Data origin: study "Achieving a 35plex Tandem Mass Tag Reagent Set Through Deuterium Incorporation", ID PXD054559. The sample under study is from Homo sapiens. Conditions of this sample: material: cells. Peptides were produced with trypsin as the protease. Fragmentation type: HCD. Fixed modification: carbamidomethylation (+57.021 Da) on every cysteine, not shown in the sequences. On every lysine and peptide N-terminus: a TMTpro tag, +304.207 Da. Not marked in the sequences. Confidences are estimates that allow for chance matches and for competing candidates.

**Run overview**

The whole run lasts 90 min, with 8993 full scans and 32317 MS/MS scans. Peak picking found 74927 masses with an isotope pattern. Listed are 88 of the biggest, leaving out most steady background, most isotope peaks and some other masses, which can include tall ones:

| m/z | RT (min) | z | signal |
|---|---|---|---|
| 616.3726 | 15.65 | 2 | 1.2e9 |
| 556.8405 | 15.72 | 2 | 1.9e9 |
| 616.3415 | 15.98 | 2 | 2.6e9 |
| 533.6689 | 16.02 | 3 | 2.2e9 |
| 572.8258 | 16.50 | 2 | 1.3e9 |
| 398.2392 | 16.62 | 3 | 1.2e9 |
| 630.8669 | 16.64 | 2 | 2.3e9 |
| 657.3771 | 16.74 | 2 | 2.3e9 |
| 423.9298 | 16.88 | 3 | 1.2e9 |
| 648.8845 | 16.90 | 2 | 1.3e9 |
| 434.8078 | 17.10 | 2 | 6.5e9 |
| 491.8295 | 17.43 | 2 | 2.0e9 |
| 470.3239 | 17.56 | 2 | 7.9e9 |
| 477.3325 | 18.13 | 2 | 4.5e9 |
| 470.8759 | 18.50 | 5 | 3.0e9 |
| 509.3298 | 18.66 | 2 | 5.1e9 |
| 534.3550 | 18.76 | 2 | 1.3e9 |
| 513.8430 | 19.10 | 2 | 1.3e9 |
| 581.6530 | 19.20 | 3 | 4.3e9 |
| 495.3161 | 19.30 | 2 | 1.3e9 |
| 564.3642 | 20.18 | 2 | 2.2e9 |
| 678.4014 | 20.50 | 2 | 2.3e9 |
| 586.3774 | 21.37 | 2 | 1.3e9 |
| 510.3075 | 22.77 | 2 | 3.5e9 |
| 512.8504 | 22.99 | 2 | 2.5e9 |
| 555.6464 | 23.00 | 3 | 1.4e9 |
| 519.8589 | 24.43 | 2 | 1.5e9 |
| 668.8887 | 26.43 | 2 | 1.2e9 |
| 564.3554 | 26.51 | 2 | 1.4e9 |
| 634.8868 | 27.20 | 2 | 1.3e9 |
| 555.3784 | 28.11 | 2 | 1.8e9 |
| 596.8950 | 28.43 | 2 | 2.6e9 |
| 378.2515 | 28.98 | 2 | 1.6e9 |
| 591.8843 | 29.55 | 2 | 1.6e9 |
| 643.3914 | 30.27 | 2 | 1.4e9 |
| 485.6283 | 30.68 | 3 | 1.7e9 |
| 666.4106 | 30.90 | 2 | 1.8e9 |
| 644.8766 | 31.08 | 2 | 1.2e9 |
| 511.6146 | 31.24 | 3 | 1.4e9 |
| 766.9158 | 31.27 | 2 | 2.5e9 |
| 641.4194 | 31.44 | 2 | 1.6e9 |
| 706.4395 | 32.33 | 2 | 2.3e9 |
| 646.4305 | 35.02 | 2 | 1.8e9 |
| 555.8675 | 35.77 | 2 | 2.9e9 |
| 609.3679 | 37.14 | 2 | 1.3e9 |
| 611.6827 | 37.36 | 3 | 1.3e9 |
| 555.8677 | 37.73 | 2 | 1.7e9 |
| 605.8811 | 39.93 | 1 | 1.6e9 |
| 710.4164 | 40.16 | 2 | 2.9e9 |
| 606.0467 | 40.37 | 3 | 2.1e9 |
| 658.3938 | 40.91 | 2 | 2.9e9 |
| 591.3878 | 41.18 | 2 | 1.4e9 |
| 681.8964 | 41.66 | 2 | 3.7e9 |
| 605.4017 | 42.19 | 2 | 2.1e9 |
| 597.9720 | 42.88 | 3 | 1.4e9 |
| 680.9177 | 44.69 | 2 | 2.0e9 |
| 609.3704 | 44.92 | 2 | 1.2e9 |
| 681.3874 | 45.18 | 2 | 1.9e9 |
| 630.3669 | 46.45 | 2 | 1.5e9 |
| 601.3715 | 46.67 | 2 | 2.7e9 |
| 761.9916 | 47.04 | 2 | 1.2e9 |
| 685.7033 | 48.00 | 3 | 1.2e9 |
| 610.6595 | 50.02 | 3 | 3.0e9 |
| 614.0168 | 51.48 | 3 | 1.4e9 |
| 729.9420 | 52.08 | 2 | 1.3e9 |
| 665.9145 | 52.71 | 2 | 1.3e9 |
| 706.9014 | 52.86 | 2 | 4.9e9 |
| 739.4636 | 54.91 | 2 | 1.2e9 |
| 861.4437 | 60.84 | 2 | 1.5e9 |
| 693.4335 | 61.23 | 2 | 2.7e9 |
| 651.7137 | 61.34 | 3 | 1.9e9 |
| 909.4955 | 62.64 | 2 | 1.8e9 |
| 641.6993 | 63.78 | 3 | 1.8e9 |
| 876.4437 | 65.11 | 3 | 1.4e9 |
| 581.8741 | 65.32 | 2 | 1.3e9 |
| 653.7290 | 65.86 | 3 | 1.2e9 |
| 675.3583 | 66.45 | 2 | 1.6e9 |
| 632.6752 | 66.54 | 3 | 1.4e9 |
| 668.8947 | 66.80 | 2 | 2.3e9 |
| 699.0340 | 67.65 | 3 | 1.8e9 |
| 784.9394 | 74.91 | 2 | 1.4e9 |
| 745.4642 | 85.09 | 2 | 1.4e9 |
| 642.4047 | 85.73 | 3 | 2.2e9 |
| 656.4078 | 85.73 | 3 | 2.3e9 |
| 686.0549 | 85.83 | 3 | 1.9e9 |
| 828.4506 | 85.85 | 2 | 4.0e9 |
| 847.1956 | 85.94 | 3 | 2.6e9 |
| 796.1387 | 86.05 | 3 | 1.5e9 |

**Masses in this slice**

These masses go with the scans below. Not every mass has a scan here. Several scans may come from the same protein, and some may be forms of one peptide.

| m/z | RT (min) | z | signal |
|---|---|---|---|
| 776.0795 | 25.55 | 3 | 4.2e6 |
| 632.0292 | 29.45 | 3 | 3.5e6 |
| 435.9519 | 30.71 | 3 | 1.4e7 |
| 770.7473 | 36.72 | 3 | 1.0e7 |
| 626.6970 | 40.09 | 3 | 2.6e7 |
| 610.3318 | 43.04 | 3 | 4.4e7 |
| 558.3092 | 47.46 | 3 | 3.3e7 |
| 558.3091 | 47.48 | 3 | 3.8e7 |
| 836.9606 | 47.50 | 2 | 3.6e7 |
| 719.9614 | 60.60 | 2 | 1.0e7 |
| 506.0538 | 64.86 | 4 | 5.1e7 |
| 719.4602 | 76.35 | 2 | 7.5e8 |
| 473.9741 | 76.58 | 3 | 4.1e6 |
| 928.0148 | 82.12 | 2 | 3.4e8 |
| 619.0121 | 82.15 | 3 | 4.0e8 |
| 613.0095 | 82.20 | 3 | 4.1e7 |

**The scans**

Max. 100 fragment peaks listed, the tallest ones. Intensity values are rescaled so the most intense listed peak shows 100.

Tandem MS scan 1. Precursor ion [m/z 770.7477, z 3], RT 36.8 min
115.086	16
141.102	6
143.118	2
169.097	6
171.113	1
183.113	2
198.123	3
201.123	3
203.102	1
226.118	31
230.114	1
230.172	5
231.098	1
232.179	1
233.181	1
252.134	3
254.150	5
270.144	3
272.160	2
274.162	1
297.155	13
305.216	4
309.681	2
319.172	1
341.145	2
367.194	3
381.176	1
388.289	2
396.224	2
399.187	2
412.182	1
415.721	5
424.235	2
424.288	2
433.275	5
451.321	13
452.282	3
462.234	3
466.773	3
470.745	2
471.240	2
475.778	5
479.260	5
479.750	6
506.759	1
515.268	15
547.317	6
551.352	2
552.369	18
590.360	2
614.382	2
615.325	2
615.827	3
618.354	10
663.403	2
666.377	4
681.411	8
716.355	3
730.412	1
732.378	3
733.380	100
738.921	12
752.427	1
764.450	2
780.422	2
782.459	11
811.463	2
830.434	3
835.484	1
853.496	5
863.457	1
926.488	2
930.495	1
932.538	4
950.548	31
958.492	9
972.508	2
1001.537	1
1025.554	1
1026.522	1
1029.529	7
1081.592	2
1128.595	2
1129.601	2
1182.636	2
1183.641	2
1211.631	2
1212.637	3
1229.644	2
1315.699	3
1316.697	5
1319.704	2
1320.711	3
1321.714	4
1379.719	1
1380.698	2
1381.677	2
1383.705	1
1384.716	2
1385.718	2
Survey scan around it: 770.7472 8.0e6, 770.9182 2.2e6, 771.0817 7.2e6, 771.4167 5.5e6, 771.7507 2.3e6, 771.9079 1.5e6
Peak assignments:
PA-CO internal 141.102
AV-CO internal 143.118
PA internal 169.097
AV internal 171.113
VT-H2O internal 183.113
PQ-CO internal 198.123
VT internal 201.123
TE-CO internal 203.102
PQ internal 226.118
TE internal 231.098
PAT-H2O internal 252.134
AVT-H2O internal 254.150
PAT internal 270.144
AVT internal 272.160
PQA internal 297.155
intact tag 305.216
DPQ internal 341.145
PQAV internal 396.224
PATE internal 399.187
ADPQ internal 412.182
b1 433.275
y1 451.321
y6-H2O++ 466.773
y6++ 475.778
b2 547.317
y2 552.369
a3 590.360
b3 618.354
y3-H2O 663.403
y3 681.411
b4-NH3 716.355
b4 733.380
y4-H2O 764.450
y12-H2O++ 780.422
y4 782.459
b5 830.434
y5-H2O 835.484
y5 853.496
a6 930.495
y6-H2O 932.538
y6 950.548
b6 958.492
a7 1001.537
b7 1029.529
y7 1081.592
b8 1128.595
b8 13C 1129.601
y8 1182.636
y8 13C 1183.641
b9-H2O 1211.631
b9-H2O 13C 1212.637
b9 1229.644
Proposed peptide: QNADPQAVTMPATETK
Certainty: very high

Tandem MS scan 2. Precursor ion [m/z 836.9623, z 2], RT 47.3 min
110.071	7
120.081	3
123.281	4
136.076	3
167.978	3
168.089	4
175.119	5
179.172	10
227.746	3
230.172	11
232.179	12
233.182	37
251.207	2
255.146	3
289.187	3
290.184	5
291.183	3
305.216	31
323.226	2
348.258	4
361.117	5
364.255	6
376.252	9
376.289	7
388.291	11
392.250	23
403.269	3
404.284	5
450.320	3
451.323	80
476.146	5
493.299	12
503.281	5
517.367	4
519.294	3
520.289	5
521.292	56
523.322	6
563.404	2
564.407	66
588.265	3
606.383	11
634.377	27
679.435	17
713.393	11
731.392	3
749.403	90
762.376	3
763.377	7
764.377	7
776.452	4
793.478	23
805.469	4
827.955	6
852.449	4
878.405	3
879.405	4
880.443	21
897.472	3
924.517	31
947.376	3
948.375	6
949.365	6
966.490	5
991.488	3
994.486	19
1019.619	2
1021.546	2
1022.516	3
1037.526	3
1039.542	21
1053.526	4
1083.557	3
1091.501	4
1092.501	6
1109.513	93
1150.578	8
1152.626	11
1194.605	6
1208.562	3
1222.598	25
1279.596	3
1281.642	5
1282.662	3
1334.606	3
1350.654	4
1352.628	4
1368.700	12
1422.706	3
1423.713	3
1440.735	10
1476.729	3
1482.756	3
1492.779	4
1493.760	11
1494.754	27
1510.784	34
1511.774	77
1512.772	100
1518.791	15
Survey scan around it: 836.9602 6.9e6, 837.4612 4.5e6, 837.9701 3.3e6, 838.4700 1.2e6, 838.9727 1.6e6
Peak assignments:
intact tag 305.216
DMN internal 361.117
a1 364.255
b1 392.250
y1 451.323
DMND internal 476.146
a2 493.299
b2-H2O 503.281
b2 521.292
y2 564.407
a3 606.383
b3 634.377
y3 679.435
b4-H2O 731.392
b4 749.403
y4-NH3 776.452
y4 793.478
p-H2O++ 827.955
a5 852.449
b5 880.443
y5 924.517
a6 966.490
b6 994.486
y6-NH3 1022.516
y6 1039.542
b7-H2O 1091.501
b7 1109.513
y7 1152.626
a8 1194.605
b8 1222.598
Proposed peptide: SEIDMNDIK
Certainty: high

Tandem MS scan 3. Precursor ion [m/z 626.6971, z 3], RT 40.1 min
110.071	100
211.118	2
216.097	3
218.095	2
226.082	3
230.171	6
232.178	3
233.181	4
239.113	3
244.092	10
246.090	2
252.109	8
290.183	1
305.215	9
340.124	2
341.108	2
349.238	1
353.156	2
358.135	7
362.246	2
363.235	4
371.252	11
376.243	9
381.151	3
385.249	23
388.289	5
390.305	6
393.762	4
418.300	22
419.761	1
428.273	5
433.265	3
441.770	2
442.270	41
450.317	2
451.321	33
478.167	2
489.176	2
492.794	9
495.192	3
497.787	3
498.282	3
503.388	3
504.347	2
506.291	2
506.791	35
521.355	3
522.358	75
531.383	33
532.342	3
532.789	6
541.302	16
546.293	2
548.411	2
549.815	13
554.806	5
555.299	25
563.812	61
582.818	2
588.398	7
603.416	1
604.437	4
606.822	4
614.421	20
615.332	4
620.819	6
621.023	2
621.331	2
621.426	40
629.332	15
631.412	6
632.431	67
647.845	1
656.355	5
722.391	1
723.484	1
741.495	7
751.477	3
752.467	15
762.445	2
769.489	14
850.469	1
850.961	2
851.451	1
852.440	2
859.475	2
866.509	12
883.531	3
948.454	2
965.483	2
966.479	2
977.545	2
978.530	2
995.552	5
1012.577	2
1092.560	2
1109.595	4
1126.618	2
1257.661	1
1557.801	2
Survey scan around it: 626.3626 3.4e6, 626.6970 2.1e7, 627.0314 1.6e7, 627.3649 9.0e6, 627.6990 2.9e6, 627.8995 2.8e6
Peak assignments:
imm(H) 110.071
TH-CO internal 211.118
NE-CO internal 216.097
NM-CO internal 218.095
NE-H2O internal 226.082
TH internal 239.113
NE internal 244.092
NM internal 246.090
HN internal 252.109
intact tag 305.215
NEN-H2O internal 340.124
THN internal 353.156
NEN internal 358.135
b4-H2O++ 376.243
HNE internal 381.151
b4++ 385.249
a1 390.305
b1 418.300
b5-H2O++ 433.265
b5++ 442.270
y1 451.321
NENM internal 489.176
HNEN internal 495.192
b6-H2O++ 497.787
y6++ 498.282
a2 503.388
y2-H2O 504.347
b6++ 506.791
y2 522.358
b2 531.383
y7-H2O++ 546.293
b7-H2O++ 554.806
y7++ 555.299
b7++ 563.812
y3-H2O 603.416
a3 604.437
b3-H2O 614.421
b8-NH3++ 620.819
p-NH3+++ 621.023
y3 621.426
b8++ 629.332
b3 632.431
y10-NH3++ 722.391
a4 741.495
b4-H2O 751.477
y4 752.467
b4 769.489
y5 866.509
b5 883.531
y6-H2O 977.545
y6-NH3 978.530
y6 995.552
b6 1012.577
y7-NH3 1092.560
y7 1109.595
b7 1126.618
b8 1257.661
Proposed peptide: LLTHNENMVAK
Certainty: very high

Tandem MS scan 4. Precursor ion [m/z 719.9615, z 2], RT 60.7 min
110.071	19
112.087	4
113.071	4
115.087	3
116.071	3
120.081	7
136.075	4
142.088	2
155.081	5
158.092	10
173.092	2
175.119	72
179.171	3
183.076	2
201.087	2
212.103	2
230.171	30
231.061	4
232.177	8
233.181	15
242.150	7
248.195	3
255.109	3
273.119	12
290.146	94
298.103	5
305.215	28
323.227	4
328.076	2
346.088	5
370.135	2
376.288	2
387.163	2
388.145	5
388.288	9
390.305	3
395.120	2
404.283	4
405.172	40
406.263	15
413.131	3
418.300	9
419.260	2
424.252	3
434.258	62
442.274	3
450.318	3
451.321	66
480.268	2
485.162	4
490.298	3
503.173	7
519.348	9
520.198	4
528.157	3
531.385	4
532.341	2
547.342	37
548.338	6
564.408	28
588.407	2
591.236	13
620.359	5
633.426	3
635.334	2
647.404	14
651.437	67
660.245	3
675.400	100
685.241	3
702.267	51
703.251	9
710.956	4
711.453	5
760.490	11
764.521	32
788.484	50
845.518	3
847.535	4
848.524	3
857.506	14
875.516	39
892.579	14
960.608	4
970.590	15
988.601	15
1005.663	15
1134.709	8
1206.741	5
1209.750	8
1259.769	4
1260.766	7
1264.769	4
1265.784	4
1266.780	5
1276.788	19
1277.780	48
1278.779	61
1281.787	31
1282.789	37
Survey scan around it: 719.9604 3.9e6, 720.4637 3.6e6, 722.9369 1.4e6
Peak assignments:
LQ internal 242.150
intact tag 305.215
a1 406.263
b1 434.258
y1 451.321
a2 519.348
b2 547.342
y2 564.408
y3-H2O 633.426
a3 647.404
y3 651.437
b3 675.400
p-H2O++ 710.956
p-NH3++ 711.453
a4 760.490
y4 764.521
b4 788.484
b5-H2O 857.506
b5 875.516
y5 892.579
a6 960.608
b6-H2O 970.590
b6 988.601
y6 1005.663
Proposed peptide: ELQISLK
Certainty: very high

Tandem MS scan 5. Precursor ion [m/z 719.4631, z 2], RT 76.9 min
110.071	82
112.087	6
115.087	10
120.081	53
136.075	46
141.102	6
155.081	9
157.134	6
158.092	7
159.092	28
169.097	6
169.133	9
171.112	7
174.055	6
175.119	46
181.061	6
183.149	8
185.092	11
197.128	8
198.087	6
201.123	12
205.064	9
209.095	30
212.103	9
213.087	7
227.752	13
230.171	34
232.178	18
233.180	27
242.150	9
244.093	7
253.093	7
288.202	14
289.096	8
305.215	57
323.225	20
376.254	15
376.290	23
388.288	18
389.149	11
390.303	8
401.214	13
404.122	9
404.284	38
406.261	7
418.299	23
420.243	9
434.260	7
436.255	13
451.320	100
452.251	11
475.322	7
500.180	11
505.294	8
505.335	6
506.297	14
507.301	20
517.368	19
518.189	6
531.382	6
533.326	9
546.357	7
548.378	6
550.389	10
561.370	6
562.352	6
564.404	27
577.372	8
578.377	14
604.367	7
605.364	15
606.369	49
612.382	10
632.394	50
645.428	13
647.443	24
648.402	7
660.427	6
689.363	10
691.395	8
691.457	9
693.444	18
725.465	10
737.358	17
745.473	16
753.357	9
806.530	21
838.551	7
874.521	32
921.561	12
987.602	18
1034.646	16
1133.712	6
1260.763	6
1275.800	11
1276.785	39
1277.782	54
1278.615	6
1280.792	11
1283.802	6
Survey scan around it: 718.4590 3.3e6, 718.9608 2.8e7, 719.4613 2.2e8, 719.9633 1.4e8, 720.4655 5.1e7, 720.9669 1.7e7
Peak assignments:
intact tag 305.215
a1 376.290
b1 404.284
y1 451.320
b2 517.368
y2 564.404
b3 632.394
y3 693.444
b4 745.473
y4 806.530
b5 874.521
y5 921.561
b6 987.602
y6 1034.646
Proposed peptide: VLDLELK
Certainty: very high

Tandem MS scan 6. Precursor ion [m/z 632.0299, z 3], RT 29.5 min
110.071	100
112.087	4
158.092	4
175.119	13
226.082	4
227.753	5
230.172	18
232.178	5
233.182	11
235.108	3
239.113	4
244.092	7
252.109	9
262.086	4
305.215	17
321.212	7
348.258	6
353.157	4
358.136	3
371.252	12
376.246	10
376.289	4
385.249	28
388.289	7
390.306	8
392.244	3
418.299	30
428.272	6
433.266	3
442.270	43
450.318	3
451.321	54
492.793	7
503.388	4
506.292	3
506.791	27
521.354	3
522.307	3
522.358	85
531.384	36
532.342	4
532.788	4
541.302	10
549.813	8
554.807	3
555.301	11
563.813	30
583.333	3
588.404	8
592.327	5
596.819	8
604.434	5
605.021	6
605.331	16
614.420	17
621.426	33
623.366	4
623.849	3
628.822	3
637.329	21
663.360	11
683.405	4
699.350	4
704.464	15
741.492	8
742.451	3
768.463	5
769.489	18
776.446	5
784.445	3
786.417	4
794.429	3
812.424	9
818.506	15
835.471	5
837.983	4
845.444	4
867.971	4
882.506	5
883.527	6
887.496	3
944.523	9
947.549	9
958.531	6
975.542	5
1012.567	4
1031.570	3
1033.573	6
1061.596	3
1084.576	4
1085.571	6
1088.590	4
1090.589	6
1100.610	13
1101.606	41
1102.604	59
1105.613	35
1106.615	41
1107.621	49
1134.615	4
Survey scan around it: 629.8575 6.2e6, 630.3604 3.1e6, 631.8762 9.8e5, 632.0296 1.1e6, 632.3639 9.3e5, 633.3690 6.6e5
Compared with scan 3, this peptide measures about 16.00 Da heavier. The peaks in common include scan 3's b5, b5++, b6, b6++, b7++, y1, y2 and y3. Moved by the same mass, divided by the ion's charge: scan 3's b8++ to 637.329, y4 to 768.463, y5 to 882.506.
Peak assignments:
imm(H) 110.071
NE-H2O internal 226.082
TH internal 239.113
NE internal 244.092
HN internal 252.109
NM(+15.99) internal 262.086
intact tag 305.215
THN internal 353.157
NEN internal 358.136
b4-H2O++ 376.246
b4++ 385.249
a1 390.306
b1 418.299
b5-H2O++ 433.266
b5++ 442.270
y1 451.321
a2 503.388
b6++ 506.791
y2 522.358
b2 531.384
b7-H2O++ 554.807
b7-NH3++ 555.301
b7++ 563.813
a3 604.434
b3-H2O 614.420
y3 621.426
b8-NH3++ 628.822
b8++ 637.329
y4-CH4SO 704.464
a4 741.492
y4 768.463
b4 769.489
y5-CH4SO 818.506
y5 882.506
b5 883.527
y6-CH4SO 947.549
b6 1012.567
y7-CH4SO 1061.596
Proposed peptide: LLTHNENM(+15.99)VAK
Certainty: very high

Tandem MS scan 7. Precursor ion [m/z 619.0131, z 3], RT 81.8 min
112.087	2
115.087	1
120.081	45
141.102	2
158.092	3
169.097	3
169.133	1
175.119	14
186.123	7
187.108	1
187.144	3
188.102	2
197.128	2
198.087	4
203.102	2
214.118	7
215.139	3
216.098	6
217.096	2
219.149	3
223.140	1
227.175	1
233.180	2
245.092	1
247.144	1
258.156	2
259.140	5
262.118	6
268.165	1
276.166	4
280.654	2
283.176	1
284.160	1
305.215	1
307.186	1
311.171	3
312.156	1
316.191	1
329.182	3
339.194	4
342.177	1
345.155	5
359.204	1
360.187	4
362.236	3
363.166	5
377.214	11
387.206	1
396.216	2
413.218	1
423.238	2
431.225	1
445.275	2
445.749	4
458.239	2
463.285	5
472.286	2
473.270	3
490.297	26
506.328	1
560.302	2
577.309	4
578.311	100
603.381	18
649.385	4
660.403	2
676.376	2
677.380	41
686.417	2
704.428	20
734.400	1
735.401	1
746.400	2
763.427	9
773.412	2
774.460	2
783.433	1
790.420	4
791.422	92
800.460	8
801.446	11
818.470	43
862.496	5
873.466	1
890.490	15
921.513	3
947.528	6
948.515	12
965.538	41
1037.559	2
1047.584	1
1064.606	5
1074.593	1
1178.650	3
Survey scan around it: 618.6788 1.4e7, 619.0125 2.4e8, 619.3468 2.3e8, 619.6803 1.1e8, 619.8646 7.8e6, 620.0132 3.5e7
Peak assignments:
imm(R-NH3) 112.087
imm(F) 120.081
y1-NH3 158.092
y1 175.119
VN-CO internal 186.123
TI-CO internal 187.144
NT-CO internal 188.102
TI-H2O internal 197.128
NT-H2O internal 198.087
TT internal 203.102
VN internal 214.118
TI internal 215.139
NT internal 216.098
VF-CO internal 219.149
IL internal 227.175
VF internal 247.144
y2-H2O 258.156
y2-NH3 259.140
FN internal 262.118
y2 276.166
intact tag 305.215
NTI-H2O internal 311.171
NTI internal 329.182
FNT-H2O internal 345.155
y3-H2O 359.204
y3-NH3 360.187
b1 362.236
FNT internal 363.166
y3 377.214
b2-H2O 445.275
b2 463.285
y4-H2O 472.286
y4-NH3 473.270
y4 490.297
b3-H2O 560.302
b3 578.311
y5 603.381
a4 649.385
b4 677.380
y6-H2O 686.417
y6 704.428
a5 763.427
b5-H2O 773.412
b5 791.422
y7-H2O 800.460
y7-NH3 801.446
y7 818.470
a6 862.496
b6-NH3 873.466
b6 890.490
y8-H2O 947.528
y8-NH3 948.515
y8 965.538
b7 1037.559
y9-NH3 1047.584
y9 1064.606
y10 1178.650
Proposed peptide: GTDVNVFNTILTTR
Certainty: very high

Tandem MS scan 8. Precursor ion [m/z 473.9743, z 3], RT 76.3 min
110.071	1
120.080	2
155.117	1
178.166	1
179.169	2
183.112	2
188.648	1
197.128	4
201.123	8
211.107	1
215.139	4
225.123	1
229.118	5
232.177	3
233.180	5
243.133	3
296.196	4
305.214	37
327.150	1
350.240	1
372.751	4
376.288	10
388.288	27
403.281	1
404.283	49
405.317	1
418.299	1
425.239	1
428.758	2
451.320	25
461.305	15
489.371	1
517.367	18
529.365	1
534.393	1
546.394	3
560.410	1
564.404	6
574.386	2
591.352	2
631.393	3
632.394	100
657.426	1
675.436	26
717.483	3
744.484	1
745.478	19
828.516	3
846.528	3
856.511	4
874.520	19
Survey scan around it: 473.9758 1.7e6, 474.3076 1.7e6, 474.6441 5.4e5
Against scan 5, this peptide measures about 18.01 Da lighter. Recurring here: that scan's b1, b2, b3, b4, y1 and y2. Moved by the same mass: that scan's b5 to 856.511, y3 to 675.436.
Peak assignments:
LE(-18.01)-CO internal 197.128
LD-CO internal 201.123
LE(-18.01) internal 225.123
LD internal 229.118
intact tag 305.214
a1 376.288
b1 404.283
y1 451.320
a2 489.371
b2 517.367
y2-H2O 546.394
y2 564.404
b3 632.394
y3-H2O 657.426
y3 675.436
a4 717.483
b4 745.478
a5 828.516
b5 856.511
Proposed peptide: VLDLE(-18.01)LK
Certainty: high

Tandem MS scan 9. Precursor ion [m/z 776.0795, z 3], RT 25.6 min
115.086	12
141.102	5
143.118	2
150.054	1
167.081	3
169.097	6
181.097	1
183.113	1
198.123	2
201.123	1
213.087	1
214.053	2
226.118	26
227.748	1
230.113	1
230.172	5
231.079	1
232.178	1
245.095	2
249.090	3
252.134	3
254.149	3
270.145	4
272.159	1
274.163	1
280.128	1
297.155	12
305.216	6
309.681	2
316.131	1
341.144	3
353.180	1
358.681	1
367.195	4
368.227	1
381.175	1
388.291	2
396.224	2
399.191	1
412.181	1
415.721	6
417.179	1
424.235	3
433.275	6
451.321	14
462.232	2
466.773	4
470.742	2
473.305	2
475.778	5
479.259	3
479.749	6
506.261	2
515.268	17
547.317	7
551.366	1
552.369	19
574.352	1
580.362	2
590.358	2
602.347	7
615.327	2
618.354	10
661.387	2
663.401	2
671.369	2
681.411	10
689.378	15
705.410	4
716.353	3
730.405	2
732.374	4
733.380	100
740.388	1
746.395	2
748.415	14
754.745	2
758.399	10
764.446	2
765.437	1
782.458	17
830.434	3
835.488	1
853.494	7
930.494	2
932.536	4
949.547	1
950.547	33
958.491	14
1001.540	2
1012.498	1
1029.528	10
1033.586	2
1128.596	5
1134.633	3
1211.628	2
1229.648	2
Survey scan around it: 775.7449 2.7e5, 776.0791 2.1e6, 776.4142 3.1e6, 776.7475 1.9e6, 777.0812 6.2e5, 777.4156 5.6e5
Relative to scan 1, this peptide measures about 16.00 Da heavier. Recurring here: that scan's b9, y1, y2, y3, y4, y5, y6 and y6++.
Peak assignments:
PA-CO internal 141.102
PA internal 169.097
VT-H2O internal 183.113
PQ-CO internal 198.123
VT internal 201.123
DP internal 213.087
PQ internal 226.118
TM(+15.99)-H2O internal 231.079
M(+15.99)P internal 245.095
TM(+15.99) internal 249.090
PAT-H2O internal 252.134
AVT-H2O internal 254.149
PAT internal 270.145
AVT internal 272.159
PQA internal 297.155
intact tag 305.216
M(+15.99)PA internal 316.131
DPQ internal 341.144
PQAV internal 396.224
PATE internal 399.191
ADPQ internal 412.181
TM(+15.99)PA internal 417.179
b1 433.275
y1 451.321
y6-H2O++ 466.773
y6++ 475.778
b2 547.317
y2 552.369
a3 590.358
b3 618.354
y3-H2O 663.401
y3 681.411
b4-NH3 716.353
b4 733.380
y11-NH3++ 740.388
p-CH4SO+++ 754.745
y4-H2O 764.446
y4-NH3 765.437
y4 782.458
b5 830.434
y5-H2O 835.488
y5 853.494
a6 930.494
y6-H2O 932.536
y6 950.547
b6 958.491
a7 1001.540
b7-NH3 1012.498
b7 1029.528
y7-CH4SO 1033.586
b8 1128.596
y8-CH4SO 1134.633
b9-H2O 1211.628
b9 1229.648
Proposed peptide: QNADPQAVTM(+15.99)PATETK
Certainty: very high

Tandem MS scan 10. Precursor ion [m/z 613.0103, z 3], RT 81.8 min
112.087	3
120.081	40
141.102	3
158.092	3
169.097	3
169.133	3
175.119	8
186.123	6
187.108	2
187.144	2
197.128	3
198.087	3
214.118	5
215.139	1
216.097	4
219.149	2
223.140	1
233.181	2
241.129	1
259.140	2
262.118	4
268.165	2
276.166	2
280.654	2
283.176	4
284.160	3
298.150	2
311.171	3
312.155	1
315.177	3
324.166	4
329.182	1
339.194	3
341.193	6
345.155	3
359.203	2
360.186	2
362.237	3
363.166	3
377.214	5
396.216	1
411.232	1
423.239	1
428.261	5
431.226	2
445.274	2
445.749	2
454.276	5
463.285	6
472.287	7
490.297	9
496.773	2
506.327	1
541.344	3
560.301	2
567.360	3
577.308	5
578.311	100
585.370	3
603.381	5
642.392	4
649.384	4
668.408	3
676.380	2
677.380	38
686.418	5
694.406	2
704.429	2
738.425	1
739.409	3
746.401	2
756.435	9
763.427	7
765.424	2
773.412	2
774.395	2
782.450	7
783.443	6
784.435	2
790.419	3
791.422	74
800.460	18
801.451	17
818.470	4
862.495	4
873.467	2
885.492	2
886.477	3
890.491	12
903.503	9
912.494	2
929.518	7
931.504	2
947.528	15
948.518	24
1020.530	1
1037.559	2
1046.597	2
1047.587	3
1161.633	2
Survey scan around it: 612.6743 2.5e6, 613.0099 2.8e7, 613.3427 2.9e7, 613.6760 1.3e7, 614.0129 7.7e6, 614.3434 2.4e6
Against scan 7, this peptide measures about 18.01 Da lighter. Recurring here: scan 7's b5, b6, b7, y1, y2, y3, y4 and y5. Moved by the same mass: scan 7's y6 to 686.418, y7 to 800.460, y8 to 947.528, y9 to 1046.597.
Peak assignments:
imm(R-NH3) 112.087
imm(F) 120.081
y1-NH3 158.092
T(-18.01)I-CO internal 169.133
y1 175.119
VN-CO internal 186.123
LT-CO internal 187.144
T(-18.01)I internal 197.128
NT(-18.01) internal 198.087
VN internal 214.118
LT internal 215.139
y2-NH3 259.140
FN internal 262.118
y2 276.166
NT(-18.01)I internal 311.171
FNT(-18.01) internal 345.155
y3-H2O 359.203
y3-NH3 360.186
b1 362.237
y3 377.214
b2-H2O 445.274
b2 463.285
y4-H2O 472.287
y4 490.297
b3-H2O 560.301
b3 578.311
y5-H2O 585.370
y5 603.381
a4 649.384
y6-H2O 668.408
b4 677.380
y6 686.418
a5 763.427
b5-H2O 773.412
b5-NH3 774.395
y7-H2O 782.450
y7-NH3 783.443
b5 791.422
y7 800.460
a6 862.495
b6-NH3 873.467
b6 890.491
y8-H2O 929.518
y8 947.528
b7-NH3 1020.530
b7 1037.559
y9 1046.597
Proposed peptide: GTDVNVFNT(-18.01)ILTTR
Certainty: high

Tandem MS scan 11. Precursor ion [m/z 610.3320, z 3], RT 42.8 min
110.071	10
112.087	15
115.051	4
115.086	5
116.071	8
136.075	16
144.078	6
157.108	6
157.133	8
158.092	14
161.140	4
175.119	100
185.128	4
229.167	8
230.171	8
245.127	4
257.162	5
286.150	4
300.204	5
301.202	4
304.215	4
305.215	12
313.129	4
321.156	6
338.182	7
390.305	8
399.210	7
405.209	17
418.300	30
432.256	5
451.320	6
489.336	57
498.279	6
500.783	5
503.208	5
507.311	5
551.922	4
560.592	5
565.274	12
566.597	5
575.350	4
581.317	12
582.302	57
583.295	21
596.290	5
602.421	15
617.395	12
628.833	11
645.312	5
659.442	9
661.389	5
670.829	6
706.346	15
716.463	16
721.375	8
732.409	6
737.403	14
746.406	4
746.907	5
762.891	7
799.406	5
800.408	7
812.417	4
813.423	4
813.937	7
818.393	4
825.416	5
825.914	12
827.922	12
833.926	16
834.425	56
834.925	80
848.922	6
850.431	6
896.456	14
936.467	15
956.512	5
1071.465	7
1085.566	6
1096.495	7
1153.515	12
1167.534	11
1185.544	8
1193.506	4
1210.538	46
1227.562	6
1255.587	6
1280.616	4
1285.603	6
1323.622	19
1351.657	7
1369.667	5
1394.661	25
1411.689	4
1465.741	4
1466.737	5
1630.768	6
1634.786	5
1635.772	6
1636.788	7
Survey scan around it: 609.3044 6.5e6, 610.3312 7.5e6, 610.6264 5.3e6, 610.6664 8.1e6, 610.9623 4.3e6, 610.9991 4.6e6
Peak assignments:
imm(R-NH3) 112.087
GG internal 115.051
imm(Y) 136.075
y1-H2O 157.108
AL-CO internal 157.133
y1-NH3 158.092
y1 175.119
AL internal 185.128
PF internal 245.127
intact tag 305.215
y2-NH3 321.156
y2 338.182
a1 390.305
b1 418.300
b2 489.336
y4-NH3 565.274
y4 582.302
b3 602.421
b4 659.442
y11++ 670.829
y12++ 706.346
b5 716.463
y5-NH3 721.375
b11-H2O++ 737.403
b11++ 746.406
b11++ 13C 746.907
y7-NH3 936.467
y8-NH3 1096.495
y9-NH3 1153.515
y10-NH3 1210.538
y10 1227.562
y11-NH3 1323.622
y12-NH3 1394.661
y12 1411.689
Proposed peptide: LALGGCTNRPFYR
Certainty: very high

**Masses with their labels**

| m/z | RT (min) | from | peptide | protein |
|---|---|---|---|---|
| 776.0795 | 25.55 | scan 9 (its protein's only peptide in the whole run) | QNADPQAVTM(+15.99)PATETK | MAGED2 (rests on one peptide) |
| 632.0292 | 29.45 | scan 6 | LLTHNENM(+15.99)VAK | RPL10A |
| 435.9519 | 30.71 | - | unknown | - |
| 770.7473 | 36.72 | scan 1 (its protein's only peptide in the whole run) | QNADPQAVTMPATETK | MAGED2 (rests on one peptide) |
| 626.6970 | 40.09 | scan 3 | LLTHNENMVAK | RPL10A |
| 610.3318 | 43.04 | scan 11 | LALGGCTNRPFYR | MRPS16 |
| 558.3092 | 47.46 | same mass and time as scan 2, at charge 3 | SEIDMNDIK | ANXA1 |
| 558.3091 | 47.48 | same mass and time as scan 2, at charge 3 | SEIDMNDIK | ANXA1 |
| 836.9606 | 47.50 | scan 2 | SEIDMNDIK | ANXA1 |
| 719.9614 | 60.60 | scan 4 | ELQISLK | RPL10A (or a close relative) |
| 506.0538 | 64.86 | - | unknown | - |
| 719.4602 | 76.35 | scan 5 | VLDLELK | ANXA1 |
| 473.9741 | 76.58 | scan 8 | VLDLE(-18.01)LK | ANXA1 |
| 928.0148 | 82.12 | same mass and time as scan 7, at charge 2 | GTDVNVFNTILTTR | ANXA1 |
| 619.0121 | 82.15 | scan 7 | GTDVNVFNTILTTR | ANXA1 |
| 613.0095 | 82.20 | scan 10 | GTDVNVFNT(-18.01)ILTTR | ANXA1 |

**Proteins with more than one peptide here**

- Scans 2, 5, 7, 8 and 10: 3 peptides of Annexin A1 (ANXA1, P04083). These scans cover residues 215-228, 251-257 and 304-312 of its 346 residues.
- Scans 3, 4 and 6: 2 peptides of Large ribosomal subunit protein uL1 (RPL10A, P62906). These scans cover residues 33-39 and 137-147 of its 217 residues. 1 of the peptides could also come from a close relative.